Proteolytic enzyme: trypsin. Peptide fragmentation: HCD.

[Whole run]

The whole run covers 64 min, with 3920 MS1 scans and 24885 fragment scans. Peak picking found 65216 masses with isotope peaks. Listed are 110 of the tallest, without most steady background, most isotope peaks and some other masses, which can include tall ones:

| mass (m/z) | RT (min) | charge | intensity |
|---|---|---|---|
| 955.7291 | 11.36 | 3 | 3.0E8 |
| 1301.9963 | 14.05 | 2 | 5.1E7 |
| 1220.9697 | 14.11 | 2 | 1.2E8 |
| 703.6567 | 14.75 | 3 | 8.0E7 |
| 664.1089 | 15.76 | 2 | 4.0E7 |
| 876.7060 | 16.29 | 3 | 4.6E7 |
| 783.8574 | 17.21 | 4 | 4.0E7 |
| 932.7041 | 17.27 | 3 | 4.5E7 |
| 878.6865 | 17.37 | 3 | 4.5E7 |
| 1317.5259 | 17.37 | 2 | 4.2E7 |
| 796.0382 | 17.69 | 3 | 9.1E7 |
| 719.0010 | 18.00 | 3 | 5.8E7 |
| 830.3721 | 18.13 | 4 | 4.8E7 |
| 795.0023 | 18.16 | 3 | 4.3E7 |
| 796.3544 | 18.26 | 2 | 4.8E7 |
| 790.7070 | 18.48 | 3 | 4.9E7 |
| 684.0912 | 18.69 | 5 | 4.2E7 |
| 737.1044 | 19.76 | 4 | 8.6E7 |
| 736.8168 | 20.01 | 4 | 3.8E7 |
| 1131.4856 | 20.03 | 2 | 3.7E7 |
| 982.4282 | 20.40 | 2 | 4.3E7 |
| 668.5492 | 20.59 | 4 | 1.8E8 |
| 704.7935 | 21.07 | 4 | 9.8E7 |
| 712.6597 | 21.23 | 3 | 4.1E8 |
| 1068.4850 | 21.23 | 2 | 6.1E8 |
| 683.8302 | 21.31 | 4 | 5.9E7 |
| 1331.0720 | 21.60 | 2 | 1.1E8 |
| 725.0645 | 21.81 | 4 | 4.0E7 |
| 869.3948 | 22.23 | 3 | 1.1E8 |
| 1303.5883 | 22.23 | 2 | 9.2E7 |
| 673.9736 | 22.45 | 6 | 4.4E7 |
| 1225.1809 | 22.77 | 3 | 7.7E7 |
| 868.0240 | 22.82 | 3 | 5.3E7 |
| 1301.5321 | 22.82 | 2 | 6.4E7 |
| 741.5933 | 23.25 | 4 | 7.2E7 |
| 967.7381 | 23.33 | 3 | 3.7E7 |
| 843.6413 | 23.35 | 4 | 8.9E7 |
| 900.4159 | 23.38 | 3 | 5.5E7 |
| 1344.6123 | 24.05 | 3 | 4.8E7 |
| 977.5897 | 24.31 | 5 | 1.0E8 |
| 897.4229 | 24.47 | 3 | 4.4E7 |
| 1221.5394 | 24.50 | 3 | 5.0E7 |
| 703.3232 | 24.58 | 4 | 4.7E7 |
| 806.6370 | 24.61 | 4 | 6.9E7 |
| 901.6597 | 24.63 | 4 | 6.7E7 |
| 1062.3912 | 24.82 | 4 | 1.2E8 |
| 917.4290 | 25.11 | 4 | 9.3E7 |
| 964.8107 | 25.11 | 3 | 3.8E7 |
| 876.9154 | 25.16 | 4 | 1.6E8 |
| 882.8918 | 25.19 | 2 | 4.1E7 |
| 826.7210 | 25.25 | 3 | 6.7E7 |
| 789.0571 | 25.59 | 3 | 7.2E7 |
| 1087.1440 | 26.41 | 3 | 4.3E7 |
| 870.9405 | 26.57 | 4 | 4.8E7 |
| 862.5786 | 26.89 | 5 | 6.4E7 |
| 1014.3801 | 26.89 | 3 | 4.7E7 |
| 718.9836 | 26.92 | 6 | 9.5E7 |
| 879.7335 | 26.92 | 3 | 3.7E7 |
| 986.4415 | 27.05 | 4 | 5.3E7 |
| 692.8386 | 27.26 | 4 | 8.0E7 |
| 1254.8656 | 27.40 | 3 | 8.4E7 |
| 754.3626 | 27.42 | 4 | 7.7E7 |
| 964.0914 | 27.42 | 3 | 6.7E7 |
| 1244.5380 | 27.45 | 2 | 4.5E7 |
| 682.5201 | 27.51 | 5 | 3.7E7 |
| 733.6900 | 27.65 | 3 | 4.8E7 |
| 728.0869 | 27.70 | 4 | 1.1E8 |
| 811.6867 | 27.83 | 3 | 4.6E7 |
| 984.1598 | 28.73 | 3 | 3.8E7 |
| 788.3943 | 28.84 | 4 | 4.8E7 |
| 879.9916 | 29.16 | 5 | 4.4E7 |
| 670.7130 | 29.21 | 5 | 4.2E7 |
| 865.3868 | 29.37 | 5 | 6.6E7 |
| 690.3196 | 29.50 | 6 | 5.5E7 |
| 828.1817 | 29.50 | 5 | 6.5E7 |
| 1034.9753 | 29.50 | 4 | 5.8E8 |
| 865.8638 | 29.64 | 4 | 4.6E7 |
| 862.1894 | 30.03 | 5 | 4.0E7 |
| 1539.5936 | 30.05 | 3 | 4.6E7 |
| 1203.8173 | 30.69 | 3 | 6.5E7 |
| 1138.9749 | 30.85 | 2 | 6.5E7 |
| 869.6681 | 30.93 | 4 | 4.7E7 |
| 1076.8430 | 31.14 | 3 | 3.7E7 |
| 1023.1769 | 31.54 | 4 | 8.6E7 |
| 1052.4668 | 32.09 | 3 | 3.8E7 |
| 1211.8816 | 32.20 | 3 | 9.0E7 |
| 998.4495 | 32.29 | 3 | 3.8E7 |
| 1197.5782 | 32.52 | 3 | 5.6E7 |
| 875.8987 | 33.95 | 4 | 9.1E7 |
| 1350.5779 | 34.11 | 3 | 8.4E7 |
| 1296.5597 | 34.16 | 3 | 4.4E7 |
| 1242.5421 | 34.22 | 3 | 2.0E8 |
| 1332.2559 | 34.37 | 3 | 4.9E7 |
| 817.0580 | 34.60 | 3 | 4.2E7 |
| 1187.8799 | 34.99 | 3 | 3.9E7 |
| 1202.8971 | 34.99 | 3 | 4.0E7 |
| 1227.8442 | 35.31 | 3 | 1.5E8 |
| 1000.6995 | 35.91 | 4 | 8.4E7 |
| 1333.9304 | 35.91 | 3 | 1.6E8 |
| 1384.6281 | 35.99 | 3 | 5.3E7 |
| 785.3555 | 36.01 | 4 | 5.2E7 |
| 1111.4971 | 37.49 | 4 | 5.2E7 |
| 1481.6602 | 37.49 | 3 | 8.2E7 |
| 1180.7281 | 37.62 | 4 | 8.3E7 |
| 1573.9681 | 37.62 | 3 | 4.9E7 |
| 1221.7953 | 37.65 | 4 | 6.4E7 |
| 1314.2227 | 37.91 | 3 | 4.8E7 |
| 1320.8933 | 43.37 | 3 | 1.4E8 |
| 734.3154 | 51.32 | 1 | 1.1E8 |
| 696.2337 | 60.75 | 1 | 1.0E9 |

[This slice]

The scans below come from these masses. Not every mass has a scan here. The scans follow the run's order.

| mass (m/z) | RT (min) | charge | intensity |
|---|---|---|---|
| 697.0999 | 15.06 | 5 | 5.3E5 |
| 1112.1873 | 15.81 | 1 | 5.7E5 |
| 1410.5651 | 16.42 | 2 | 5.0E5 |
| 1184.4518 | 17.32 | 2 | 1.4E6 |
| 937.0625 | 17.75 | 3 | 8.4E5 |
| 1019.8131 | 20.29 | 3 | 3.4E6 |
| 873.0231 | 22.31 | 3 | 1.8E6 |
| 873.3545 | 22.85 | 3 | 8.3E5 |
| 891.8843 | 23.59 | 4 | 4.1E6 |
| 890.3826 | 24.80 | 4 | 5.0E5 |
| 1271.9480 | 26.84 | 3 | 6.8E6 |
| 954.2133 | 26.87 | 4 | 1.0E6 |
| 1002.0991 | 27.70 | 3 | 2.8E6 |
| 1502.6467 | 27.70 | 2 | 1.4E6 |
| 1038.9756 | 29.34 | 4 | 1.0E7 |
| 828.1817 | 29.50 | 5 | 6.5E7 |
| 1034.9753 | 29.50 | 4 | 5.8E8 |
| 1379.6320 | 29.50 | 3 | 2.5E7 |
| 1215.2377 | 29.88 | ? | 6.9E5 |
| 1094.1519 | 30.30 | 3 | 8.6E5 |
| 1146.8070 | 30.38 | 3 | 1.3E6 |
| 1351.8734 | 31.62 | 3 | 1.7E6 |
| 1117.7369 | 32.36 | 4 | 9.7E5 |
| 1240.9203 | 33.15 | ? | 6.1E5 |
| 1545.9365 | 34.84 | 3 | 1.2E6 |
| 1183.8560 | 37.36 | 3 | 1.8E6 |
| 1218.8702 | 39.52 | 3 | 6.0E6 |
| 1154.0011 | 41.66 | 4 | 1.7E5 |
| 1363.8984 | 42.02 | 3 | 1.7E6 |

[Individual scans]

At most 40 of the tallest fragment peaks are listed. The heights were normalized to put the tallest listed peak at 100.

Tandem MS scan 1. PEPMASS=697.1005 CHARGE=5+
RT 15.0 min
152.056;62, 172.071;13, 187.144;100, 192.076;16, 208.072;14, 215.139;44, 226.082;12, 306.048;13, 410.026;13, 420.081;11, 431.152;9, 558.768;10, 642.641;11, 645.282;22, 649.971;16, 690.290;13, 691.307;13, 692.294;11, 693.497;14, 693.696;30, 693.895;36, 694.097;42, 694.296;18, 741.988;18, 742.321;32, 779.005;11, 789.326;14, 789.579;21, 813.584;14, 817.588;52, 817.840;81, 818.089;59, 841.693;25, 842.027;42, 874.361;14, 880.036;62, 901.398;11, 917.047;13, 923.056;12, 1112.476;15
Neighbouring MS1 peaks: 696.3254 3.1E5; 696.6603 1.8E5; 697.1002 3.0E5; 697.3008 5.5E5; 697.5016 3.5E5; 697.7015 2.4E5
ID: TLNGGSDAQDGNQPQHNGESNEDSKDNHEASTK
Estimated confidence: probable
Interpreted peaks:
901.398: y8
558.768: y10^2+
874.361: y16^2+
1112.476: y20^2+
741.988: y20^3+
841.693: y23^3+
880.036: y24^3+
215.139: b2
645.282: b7
187.144: a2
693.497: parent-H2O^5+
693.696: parent-NH3^5+
693.895: parent-NH3^5+ isotope
694.097: parent-NH3^5+ 2nd isotope
694.296: parent-NH3^5+ 3rd isotope
742.321: y20^3+ isotope
842.027: y23^3+ isotope

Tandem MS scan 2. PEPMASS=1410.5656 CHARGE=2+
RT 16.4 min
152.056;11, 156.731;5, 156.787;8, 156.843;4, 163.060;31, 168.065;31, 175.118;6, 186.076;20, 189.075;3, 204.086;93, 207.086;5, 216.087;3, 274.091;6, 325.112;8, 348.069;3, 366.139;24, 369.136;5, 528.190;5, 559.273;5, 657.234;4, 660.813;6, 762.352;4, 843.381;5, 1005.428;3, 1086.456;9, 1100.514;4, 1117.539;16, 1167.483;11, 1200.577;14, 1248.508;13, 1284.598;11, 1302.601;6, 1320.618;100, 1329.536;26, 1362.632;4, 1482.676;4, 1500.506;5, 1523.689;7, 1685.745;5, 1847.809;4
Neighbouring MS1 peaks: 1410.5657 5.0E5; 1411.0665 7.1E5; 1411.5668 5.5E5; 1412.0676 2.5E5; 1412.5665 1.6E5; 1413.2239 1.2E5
ID: no peptide assigned

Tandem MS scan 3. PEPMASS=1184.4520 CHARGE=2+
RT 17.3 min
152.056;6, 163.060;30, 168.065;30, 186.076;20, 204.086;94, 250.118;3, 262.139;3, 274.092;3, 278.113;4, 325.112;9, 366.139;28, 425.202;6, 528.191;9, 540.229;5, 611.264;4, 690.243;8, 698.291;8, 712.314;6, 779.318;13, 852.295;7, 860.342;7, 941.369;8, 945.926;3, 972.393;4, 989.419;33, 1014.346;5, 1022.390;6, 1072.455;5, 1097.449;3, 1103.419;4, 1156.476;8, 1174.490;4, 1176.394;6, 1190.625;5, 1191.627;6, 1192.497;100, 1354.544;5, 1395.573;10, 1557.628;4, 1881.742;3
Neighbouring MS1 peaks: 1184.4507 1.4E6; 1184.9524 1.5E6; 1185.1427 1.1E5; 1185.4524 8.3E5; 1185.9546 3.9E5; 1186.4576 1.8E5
ID: N(+1378.48)YTADYDK
Estimated confidence: probable
Interpreted peaks:
262.139: y2
425.202: y3
540.229: y4
611.264: y5
712.314: y6
278.113: b2
250.118: a2
168.065: ox HexNAc-2H2O
186.076: ox HexNAc-H2O
204.086: ox HexNAc
366.139: ox HexHexNAc
528.191: ox Hex2HexNAc
698.291: Y2^2+
779.318: Y3^2+
860.342: Y4^2+
941.369: Y5^2+
989.419: Y0
1192.497: Y1
1395.573: Y2
1557.628: Y3
1881.742: Y5

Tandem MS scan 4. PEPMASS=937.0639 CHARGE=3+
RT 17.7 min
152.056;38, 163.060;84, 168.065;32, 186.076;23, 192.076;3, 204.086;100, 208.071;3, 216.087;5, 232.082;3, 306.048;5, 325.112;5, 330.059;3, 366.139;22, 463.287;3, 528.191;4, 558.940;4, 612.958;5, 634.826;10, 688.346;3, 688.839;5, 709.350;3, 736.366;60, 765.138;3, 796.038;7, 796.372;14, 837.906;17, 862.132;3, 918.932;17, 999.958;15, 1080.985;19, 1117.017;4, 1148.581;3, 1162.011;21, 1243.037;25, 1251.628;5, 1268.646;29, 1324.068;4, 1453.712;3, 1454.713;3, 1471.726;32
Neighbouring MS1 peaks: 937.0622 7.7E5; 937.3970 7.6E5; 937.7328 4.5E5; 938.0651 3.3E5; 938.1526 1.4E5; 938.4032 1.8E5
ID: none found

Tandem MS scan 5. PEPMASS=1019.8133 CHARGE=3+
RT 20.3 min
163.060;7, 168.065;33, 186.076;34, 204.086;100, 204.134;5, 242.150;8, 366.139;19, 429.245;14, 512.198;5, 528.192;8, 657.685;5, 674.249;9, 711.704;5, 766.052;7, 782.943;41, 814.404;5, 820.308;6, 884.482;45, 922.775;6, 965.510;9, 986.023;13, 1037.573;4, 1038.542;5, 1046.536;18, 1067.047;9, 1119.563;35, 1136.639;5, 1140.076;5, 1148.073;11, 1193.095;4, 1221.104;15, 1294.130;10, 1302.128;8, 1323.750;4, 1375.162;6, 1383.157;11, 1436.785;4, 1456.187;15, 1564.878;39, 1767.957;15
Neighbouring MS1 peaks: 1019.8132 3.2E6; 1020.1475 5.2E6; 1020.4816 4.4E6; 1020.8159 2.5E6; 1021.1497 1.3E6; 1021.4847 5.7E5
ID: SLNHSKQRSTLPR, glycosylated (about 1534 Da of glycan, composition uncertain)
Estimated confidence: probable
Interpreted peaks:
429.245: y7^2+
1323.750: y11
1436.785: y12
1038.542: b9
168.065: ox HexNAc-2H2O
186.076: ox HexNAc-H2O
204.086: ox HexNAc
366.139: ox HexHexNAc
512.198: ox HexHexNAcFuc
528.192: ox Hex2HexNAc
965.510: Y2^2+
1046.536: Y3^2+

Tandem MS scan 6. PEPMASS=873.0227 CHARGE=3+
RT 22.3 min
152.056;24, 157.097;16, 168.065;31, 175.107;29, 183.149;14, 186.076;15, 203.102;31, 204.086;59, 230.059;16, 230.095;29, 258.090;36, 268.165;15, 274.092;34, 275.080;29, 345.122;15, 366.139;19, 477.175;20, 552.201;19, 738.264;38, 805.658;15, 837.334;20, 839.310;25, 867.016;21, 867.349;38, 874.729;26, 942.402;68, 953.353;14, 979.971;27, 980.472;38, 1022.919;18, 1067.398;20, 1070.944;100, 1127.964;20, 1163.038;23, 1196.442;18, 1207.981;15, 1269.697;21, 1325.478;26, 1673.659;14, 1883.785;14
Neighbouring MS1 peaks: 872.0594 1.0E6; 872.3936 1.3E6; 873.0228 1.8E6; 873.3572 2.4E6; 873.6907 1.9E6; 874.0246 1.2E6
ID: TTC(+57.02)NPC(+57.02)PLGYKEENNTGEC(+57.02)C(+57.02)GR
Estimated confidence: confident
Interpreted peaks:
552.201: y4
738.264: y6
839.310: y7
953.353: y8
1067.398: y9
1196.442: y10
1325.478: y11
1673.659: y14
837.334: y14^2+
1883.785: y16
942.402: y16^2+
1070.944: y18^2+
1127.964: y19^2+
1207.981: y20^2+
805.658: y20^3+
203.102: b2
477.175: b4
345.122: b3-H2O
175.107: a2
867.016: parent-H2O^3+
867.349: parent-NH3^3+
230.095: int. PC(+57.02)-CO
258.090: int. PC(+57.02)
268.165: int. PLG
275.080: int. C(+57.02)N

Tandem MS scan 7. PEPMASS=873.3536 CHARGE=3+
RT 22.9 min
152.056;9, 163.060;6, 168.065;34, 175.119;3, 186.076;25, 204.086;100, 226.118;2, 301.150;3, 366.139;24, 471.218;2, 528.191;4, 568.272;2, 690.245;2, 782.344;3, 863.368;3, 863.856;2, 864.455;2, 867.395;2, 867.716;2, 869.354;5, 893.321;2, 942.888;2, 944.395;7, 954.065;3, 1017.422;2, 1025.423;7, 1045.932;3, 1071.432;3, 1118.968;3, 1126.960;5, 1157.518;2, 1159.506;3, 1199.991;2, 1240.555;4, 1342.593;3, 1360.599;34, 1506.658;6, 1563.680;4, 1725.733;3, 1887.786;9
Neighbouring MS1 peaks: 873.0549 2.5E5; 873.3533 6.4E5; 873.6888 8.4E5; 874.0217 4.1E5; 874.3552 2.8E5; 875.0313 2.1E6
ID: TTC(+57.02)NPC(+57.02)PLGYKEEN(+0.98)NTGEC(+57.02)C(+57.02)GR
Estimated confidence: unlikely
Close rivals: TTC(+57.02)NPC(+57.02)PLGYKEENN(+0.98)TGEC(+57.02)C(+57.02)GR [unlikely]
The doubt is over which residue is modified.
Interpreted peaks, assuming the first:
175.119: y1
942.888: y16^2+
1071.432: y18^2+
944.395: b8
1025.423: b18-NH3^2+

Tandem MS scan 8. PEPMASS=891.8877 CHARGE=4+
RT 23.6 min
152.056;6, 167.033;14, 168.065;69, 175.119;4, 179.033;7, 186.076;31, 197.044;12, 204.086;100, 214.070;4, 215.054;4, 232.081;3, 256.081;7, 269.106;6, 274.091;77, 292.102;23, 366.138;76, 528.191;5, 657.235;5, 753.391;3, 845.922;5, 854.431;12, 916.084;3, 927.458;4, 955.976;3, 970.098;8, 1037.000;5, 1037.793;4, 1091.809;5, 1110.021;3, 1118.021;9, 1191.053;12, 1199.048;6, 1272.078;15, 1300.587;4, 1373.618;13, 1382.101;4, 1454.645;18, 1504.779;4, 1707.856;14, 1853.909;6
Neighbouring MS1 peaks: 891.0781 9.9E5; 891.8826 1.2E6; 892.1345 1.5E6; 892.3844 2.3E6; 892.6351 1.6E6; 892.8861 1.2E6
ID: unidentified

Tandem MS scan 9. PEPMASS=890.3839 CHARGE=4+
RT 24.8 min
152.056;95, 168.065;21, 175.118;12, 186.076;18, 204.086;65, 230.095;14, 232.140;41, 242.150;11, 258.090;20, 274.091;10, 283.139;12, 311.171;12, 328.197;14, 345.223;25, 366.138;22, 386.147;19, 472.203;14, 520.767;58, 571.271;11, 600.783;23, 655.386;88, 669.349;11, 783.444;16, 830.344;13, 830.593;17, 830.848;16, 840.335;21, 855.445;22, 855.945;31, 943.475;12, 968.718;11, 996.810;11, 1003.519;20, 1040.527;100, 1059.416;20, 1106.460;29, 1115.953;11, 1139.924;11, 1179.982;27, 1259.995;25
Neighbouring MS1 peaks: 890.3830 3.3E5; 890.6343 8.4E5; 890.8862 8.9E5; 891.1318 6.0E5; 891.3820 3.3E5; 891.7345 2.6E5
ID: GALPC(+57.02)EC(+57.02)HPTGATGPHC(+57.02)SPEGGQC(+57.02)PC(+57.02)QPNVIGR
Estimated confidence: probable
Interpreted peaks:
175.118: y1
232.140: y2
345.223: y3
655.386: y6
328.197: y6^2+
783.444: y7
943.475: y8
1040.527: y9
520.767: y9^2+
600.783: y10^2+
1106.460: y30^3+
242.150: b3
1115.953: b22^2+
1179.982: b23^2+
1259.995: b24^2+
840.335: b24^3+
968.718: b27^3+
230.095: int. PC(+57.02)-CO
258.090: int. PC(+57.02)
311.171: int. PNV
386.147: int. QC(+57.02)P

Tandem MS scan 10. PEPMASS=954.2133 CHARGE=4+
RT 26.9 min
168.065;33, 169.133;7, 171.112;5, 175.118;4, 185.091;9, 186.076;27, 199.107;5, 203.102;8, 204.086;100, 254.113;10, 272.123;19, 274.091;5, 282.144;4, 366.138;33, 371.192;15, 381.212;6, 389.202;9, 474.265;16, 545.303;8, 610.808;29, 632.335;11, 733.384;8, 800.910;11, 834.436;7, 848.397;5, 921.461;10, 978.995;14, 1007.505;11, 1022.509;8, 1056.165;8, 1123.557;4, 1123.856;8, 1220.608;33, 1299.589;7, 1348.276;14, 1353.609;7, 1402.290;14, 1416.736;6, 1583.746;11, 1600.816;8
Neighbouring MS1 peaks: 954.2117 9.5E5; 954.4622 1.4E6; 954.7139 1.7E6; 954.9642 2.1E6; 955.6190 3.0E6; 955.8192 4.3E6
ID: TTSVPTSSTTSTATTSTTSGPGTTPSPVPTTSTTSAPTTR
Estimated confidence: probable
Interpreted peaks:
175.118: y1
474.265: y4
545.303: y5
632.335: y6
733.384: y7
834.436: y8
921.461: y9
1022.509: y10
1123.557: y11
1220.608: y12
610.808: y12^2+
1416.736: y14
1600.816: y16
800.910: y16^2+
978.995: y20^2+
1007.505: y21^2+
203.102: b2
389.202: b4
185.091: b2-H2O
272.123: b3-H2O
371.192: b4-H2O
171.112: int. PT-CO
199.107: int. PT
282.144: int. PSP
381.212: int. PSPV

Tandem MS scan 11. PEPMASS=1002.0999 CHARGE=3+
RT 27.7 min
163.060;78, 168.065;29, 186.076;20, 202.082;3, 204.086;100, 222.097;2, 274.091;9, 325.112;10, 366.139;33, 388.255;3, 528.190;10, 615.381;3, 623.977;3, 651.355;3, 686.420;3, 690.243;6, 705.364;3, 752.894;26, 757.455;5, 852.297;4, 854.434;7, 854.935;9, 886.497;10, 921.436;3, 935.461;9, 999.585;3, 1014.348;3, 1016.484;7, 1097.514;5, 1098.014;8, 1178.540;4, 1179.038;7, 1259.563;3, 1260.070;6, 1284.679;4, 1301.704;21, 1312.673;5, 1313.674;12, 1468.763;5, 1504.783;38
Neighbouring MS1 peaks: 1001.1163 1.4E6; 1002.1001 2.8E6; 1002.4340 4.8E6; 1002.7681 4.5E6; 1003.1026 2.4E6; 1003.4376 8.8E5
ID: NSTIEAANLAGLK plus an N-glycan near 1703 Da; its composition is open
Estimated confidence: probable
Interpreted peaks:
388.255: y4
615.381: y6
686.420: y7
757.455: y8
886.497: y9
999.585: y10
202.082: b2
168.065: ox HexNAc-2H2O
186.076: ox HexNAc-H2O
204.086: ox HexNAc
366.139: ox HexHexNAc
528.190: ox Hex2HexNAc
623.977: Y3^3+
651.355: Y0^2+
752.894: Y1^2+
854.434: Y2^2+
935.461: Y3^2+
1016.484: Y4^2+
1097.514: Y5^2+
1301.704: Y0
1504.783: Y1
854.935: Y2^2+ isotope
1098.014: Y5^2+ isotope

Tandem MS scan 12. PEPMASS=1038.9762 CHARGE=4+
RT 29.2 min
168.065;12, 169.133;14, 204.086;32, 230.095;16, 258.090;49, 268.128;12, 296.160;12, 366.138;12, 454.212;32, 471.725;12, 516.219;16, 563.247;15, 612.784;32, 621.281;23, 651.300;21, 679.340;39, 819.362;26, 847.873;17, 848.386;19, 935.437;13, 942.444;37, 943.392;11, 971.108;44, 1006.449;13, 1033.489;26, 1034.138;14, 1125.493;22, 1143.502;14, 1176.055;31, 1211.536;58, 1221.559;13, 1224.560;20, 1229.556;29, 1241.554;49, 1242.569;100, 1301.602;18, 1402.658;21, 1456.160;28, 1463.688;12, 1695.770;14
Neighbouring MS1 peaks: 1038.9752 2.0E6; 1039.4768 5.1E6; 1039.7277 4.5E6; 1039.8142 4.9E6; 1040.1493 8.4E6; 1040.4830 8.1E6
ID: no confident match

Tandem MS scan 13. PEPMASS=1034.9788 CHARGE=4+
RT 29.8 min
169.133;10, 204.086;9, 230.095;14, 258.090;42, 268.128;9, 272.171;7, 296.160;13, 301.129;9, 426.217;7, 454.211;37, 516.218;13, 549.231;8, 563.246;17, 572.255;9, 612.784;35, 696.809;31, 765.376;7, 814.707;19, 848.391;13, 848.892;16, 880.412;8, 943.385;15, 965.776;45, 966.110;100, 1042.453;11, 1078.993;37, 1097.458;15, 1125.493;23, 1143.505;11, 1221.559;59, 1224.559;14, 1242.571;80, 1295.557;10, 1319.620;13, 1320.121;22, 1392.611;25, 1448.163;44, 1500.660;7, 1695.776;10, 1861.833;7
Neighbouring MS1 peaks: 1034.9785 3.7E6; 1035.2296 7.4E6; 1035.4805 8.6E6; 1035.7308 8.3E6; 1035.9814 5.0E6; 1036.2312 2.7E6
ID: HYTNPSQDVTVPC(+57.02)PVPSTPPTPSPSTPPTPSPSC(+57.02)C(+57.02)HPR
Estimated confidence: probable
Interpreted peaks:
272.171: y2
1097.458: y9
549.231: y9^2+
1295.557: y11
1392.611: y12
696.809: y12^2+
1861.833: y17
1078.993: y20^2+
1221.559: y23^2+
814.707: y23^3+
1319.620: y25^2+
1448.163: y27^2+
965.776: y27^3+
301.129: b2
516.218: b4
943.385: b8
1042.453: b9
1143.505: b10
572.255: b10^2+
1242.571: b11
1695.776: b15
848.391: b15^2+
1125.493: b10-H2O
563.246: b10-H2O^2+
1224.559: b11-H2O
612.784: b11-H2O^2+
230.095: int. PC(+57.02)-CO
258.090: int. PC(+57.02)
296.160: int. TPP
454.211: int. VPC(+57.02)P
848.892: b15^2+ isotope
966.110: y27^3+ isotope
1320.121: y25^2+ isotope

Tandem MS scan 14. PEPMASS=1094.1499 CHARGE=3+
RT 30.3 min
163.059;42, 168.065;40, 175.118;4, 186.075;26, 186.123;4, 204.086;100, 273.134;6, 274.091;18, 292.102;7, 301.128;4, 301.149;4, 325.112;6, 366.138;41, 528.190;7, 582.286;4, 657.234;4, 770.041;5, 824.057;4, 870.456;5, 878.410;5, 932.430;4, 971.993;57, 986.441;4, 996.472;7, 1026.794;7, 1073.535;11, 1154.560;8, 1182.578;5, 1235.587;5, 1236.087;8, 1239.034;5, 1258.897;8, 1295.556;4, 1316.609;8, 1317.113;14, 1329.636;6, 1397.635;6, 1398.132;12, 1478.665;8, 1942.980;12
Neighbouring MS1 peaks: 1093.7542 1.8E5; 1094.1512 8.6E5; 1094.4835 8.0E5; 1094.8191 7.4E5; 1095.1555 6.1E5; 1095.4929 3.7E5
ID: GKDVTIFSVGVYNANR with an N-glycan of about 1541 Da, composition not settled
Estimated confidence: probable
Interpreted peaks:
175.118: y1
186.123: b2
301.149: b3
168.065: ox HexNAc-2H2O
186.075: ox HexNAc-H2O
204.086: ox HexNAc
366.138: ox HexHexNAc
528.190: ox Hex2HexNAc
770.041: Y3^3+
824.057: Y4^3+
870.456: Y0^2+
971.993: Y1^2+
1073.535: Y2^2+
1154.560: Y3^2+
1235.587: Y4^2+
1316.609: Y5^2+
1942.980: Y1
1236.087: Y4^2+ isotope
1317.113: Y5^2+ isotope

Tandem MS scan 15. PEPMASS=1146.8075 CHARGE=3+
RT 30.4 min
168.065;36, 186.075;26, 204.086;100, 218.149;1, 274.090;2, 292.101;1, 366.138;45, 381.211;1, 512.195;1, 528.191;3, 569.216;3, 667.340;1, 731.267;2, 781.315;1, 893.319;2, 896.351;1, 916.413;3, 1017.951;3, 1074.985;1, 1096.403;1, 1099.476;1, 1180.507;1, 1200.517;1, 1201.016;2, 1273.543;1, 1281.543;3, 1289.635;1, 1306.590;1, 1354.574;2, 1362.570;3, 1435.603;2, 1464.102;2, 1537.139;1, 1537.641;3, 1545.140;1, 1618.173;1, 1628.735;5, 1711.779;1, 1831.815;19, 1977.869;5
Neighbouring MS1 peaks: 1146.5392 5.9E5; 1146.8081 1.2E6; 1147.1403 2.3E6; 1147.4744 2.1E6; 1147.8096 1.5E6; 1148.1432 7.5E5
ID: VDLEDFENNTAYAK plus an N-glycan near 1810 Da; its composition is open
Estimated confidence: probable
Interpreted peaks:
218.149: y2
381.211: y3
667.340: y6
168.065: ox HexNAc-2H2O
186.075: ox HexNAc-H2O
204.086: ox HexNAc
366.138: ox HexHexNAc
512.195: ox HexHexNAcFuc
528.191: ox Hex2HexNAc
916.413: Y1^2+
1017.951: Y2^2+
1628.735: Y0
1831.815: Y1
1977.869: Y1+Fuc

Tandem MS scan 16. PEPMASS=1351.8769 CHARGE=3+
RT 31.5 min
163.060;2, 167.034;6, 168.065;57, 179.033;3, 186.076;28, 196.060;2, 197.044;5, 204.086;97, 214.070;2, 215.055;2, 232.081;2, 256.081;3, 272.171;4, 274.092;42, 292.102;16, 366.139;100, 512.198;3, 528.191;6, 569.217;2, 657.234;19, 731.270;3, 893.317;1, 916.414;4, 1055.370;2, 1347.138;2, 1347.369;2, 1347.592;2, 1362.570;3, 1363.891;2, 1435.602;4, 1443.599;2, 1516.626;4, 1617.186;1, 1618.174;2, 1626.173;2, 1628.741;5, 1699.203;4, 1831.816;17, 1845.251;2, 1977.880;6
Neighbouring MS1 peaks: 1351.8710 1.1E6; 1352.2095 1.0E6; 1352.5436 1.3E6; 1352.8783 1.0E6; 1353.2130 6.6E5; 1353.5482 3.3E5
ID: unidentified

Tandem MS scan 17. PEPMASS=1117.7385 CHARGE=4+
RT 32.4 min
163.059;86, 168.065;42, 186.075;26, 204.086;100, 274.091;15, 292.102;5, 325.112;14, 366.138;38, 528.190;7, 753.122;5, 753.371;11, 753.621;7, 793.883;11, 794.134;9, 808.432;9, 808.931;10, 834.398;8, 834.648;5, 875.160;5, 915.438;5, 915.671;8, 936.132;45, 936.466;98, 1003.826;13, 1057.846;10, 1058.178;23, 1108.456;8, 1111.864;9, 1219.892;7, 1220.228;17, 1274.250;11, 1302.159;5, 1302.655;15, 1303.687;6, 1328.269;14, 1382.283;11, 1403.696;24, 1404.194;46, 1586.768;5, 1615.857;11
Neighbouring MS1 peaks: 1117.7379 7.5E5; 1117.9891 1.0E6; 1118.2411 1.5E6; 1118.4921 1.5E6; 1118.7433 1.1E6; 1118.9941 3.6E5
ID: unidentified

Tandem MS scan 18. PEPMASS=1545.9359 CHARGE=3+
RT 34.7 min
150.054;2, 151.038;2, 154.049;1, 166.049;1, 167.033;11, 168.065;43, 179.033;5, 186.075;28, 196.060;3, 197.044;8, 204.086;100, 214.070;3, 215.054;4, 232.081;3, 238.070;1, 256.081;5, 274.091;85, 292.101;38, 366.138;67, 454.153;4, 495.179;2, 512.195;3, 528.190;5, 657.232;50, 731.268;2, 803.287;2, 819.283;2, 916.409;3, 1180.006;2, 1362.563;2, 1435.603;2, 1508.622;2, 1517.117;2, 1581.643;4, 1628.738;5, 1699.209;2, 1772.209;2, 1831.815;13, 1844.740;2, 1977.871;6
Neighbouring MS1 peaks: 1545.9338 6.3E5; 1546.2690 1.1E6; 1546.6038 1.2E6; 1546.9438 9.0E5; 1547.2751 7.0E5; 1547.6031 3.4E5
ID: unassigned

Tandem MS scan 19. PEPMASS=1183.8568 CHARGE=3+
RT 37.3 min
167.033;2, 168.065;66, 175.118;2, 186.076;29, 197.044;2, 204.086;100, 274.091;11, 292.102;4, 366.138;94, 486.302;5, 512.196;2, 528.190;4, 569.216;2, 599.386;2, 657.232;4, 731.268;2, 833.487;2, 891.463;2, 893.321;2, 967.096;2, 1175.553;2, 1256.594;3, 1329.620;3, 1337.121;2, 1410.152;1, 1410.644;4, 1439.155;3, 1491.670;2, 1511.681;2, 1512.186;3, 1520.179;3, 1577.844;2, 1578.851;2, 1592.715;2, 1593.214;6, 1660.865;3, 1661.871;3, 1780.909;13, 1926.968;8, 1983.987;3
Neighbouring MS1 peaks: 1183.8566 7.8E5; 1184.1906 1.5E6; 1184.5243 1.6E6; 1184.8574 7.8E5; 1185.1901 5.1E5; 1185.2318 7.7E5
ID: MIENGSLSFLPTLR carrying about 1972 Da of N-glycan of unsettled composition
Estimated confidence: probable
Interpreted peaks:
175.118: y1
486.302: y4
599.386: y5
833.487: y7
168.065: ox HexNAc-2H2O
186.076: ox HexNAc-H2O
204.086: ox HexNAc
366.138: ox HexHexNAc
512.196: ox HexHexNAcFuc
528.190: ox Hex2HexNAc
1577.844: Y0
1780.909: Y1
1926.968: Y1+Fuc
1983.987: Y2
1578.851: Y0 isotope

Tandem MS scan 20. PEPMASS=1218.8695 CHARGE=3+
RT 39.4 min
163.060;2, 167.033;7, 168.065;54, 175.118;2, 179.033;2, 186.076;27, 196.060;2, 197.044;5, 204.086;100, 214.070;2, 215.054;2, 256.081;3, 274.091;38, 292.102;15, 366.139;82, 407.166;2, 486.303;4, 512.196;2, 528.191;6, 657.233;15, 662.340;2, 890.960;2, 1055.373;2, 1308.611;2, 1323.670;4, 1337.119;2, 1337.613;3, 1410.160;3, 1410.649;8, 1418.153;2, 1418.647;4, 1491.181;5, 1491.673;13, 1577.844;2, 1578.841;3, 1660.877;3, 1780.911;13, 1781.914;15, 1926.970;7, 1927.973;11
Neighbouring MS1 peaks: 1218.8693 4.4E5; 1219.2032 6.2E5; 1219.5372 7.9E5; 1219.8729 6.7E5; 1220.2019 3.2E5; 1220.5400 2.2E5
ID: not identified

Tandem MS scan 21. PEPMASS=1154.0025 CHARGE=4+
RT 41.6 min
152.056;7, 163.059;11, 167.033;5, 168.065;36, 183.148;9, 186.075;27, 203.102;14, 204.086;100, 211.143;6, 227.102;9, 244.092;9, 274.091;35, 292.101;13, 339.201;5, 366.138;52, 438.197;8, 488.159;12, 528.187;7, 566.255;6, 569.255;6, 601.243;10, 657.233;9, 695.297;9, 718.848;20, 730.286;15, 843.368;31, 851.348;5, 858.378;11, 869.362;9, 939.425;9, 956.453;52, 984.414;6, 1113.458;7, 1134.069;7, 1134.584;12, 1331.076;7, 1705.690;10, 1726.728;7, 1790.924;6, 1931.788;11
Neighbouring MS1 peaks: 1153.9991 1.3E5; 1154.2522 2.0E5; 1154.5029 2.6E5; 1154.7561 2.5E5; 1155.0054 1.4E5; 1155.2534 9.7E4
ID: NEEDIEIIPIQEEEEEETETNFPEPPQDQESSPIENDSSP
Estimated confidence: possible
Interpreted peaks:
203.102: y2
858.378: y8
1726.728: y16
244.092: b2
488.159: b4
601.243: b5
730.286: b6
843.368: b7
956.453: b8
939.425: b8-NH3
339.201: int. PIQ
438.197: int. PPQD
566.255: int. PPQDQ
569.255: int. PIEND
695.297: int. PPQDQE

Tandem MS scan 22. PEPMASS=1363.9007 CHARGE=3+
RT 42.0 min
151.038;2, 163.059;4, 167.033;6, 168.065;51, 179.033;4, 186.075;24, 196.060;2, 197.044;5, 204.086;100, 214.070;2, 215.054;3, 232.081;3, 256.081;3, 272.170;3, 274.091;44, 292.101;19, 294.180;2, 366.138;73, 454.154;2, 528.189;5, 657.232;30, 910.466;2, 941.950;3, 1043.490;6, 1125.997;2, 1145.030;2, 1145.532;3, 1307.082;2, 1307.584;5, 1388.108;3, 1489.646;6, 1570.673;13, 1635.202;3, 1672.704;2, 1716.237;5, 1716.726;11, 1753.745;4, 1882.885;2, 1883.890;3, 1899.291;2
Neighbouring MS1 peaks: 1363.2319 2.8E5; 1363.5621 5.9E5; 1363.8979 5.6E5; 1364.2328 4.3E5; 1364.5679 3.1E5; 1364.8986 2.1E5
ID: unassigned

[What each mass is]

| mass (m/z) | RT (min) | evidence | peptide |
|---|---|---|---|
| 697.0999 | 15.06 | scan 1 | TLNGGSDAQDGNQPQHNGESNEDSKDNHEASTK |
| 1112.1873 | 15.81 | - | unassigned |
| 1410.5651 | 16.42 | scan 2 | unassigned |
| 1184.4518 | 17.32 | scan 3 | N(+1378.48)YTADYDK |
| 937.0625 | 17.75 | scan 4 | unassigned |
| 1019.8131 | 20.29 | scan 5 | SLNHSKQRSTLPR plus an N-glycan near 1534 Da; its composition is open |
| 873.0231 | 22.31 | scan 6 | TTC(+57.02)NPC(+57.02)PLGYKEENNTGEC(+57.02)C(+57.02)GR |
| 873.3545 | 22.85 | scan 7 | TTC(+57.02)NPC(+57.02)PLGYKEEN(+0.98)NTGEC(+57.02)C(+57.02)GR (only a guess) |
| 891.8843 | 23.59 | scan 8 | unassigned |
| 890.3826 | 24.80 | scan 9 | GALPC(+57.02)EC(+57.02)HPTGATGPHC(+57.02)SPEGGQC(+57.02)PC(+57.02)QPNVIGR |
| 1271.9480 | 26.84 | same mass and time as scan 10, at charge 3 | TTSVPTSSTTSTATTSTTSGPGTTPSPVPTTSTTSAPTTR |
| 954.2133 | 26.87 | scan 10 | TTSVPTSSTTSTATTSTTSGPGTTPSPVPTTSTTSAPTTR |
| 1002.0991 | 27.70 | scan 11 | NSTIEAANLAGLK, glycosylated (about 1703 Da of glycan, composition uncertain) |
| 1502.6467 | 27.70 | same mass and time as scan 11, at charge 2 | NSTIEAANLAGLK, glycosylated (about 1703 Da of glycan, composition uncertain) |
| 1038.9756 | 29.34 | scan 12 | unassigned |
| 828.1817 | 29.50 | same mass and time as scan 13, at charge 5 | HYTNPSQDVTVPC(+57.02)PVPSTPPTPSPSTPPTPSPSC(+57.02)C(+57.02)HPR |
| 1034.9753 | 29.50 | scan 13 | HYTNPSQDVTVPC(+57.02)PVPSTPPTPSPSTPPTPSPSC(+57.02)C(+57.02)HPR |
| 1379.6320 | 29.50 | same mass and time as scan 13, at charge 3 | HYTNPSQDVTVPC(+57.02)PVPSTPPTPSPSTPPTPSPSC(+57.02)C(+57.02)HPR |
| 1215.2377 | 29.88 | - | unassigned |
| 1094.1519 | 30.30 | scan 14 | GKDVTIFSVGVYNANR carrying about 1541 Da of N-glycan of unsettled composition |
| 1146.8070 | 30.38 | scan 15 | VDLEDFENNTAYAK, glycosylated (about 1810 Da of glycan, composition uncertain) |
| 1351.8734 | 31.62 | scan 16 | unassigned |
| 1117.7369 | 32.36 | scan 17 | unassigned |
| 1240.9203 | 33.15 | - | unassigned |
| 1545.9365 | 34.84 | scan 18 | unassigned |
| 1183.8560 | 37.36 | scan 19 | MIENGSLSFLPTLR with an N-glycan of about 1972 Da, composition not settled |
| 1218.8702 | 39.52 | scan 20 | unassigned |
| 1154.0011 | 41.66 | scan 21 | NEEDIEIIPIQEEEEEETETNFPEPPQDQESSPIENDSSP (uncertain) |
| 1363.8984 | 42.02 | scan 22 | unassigned |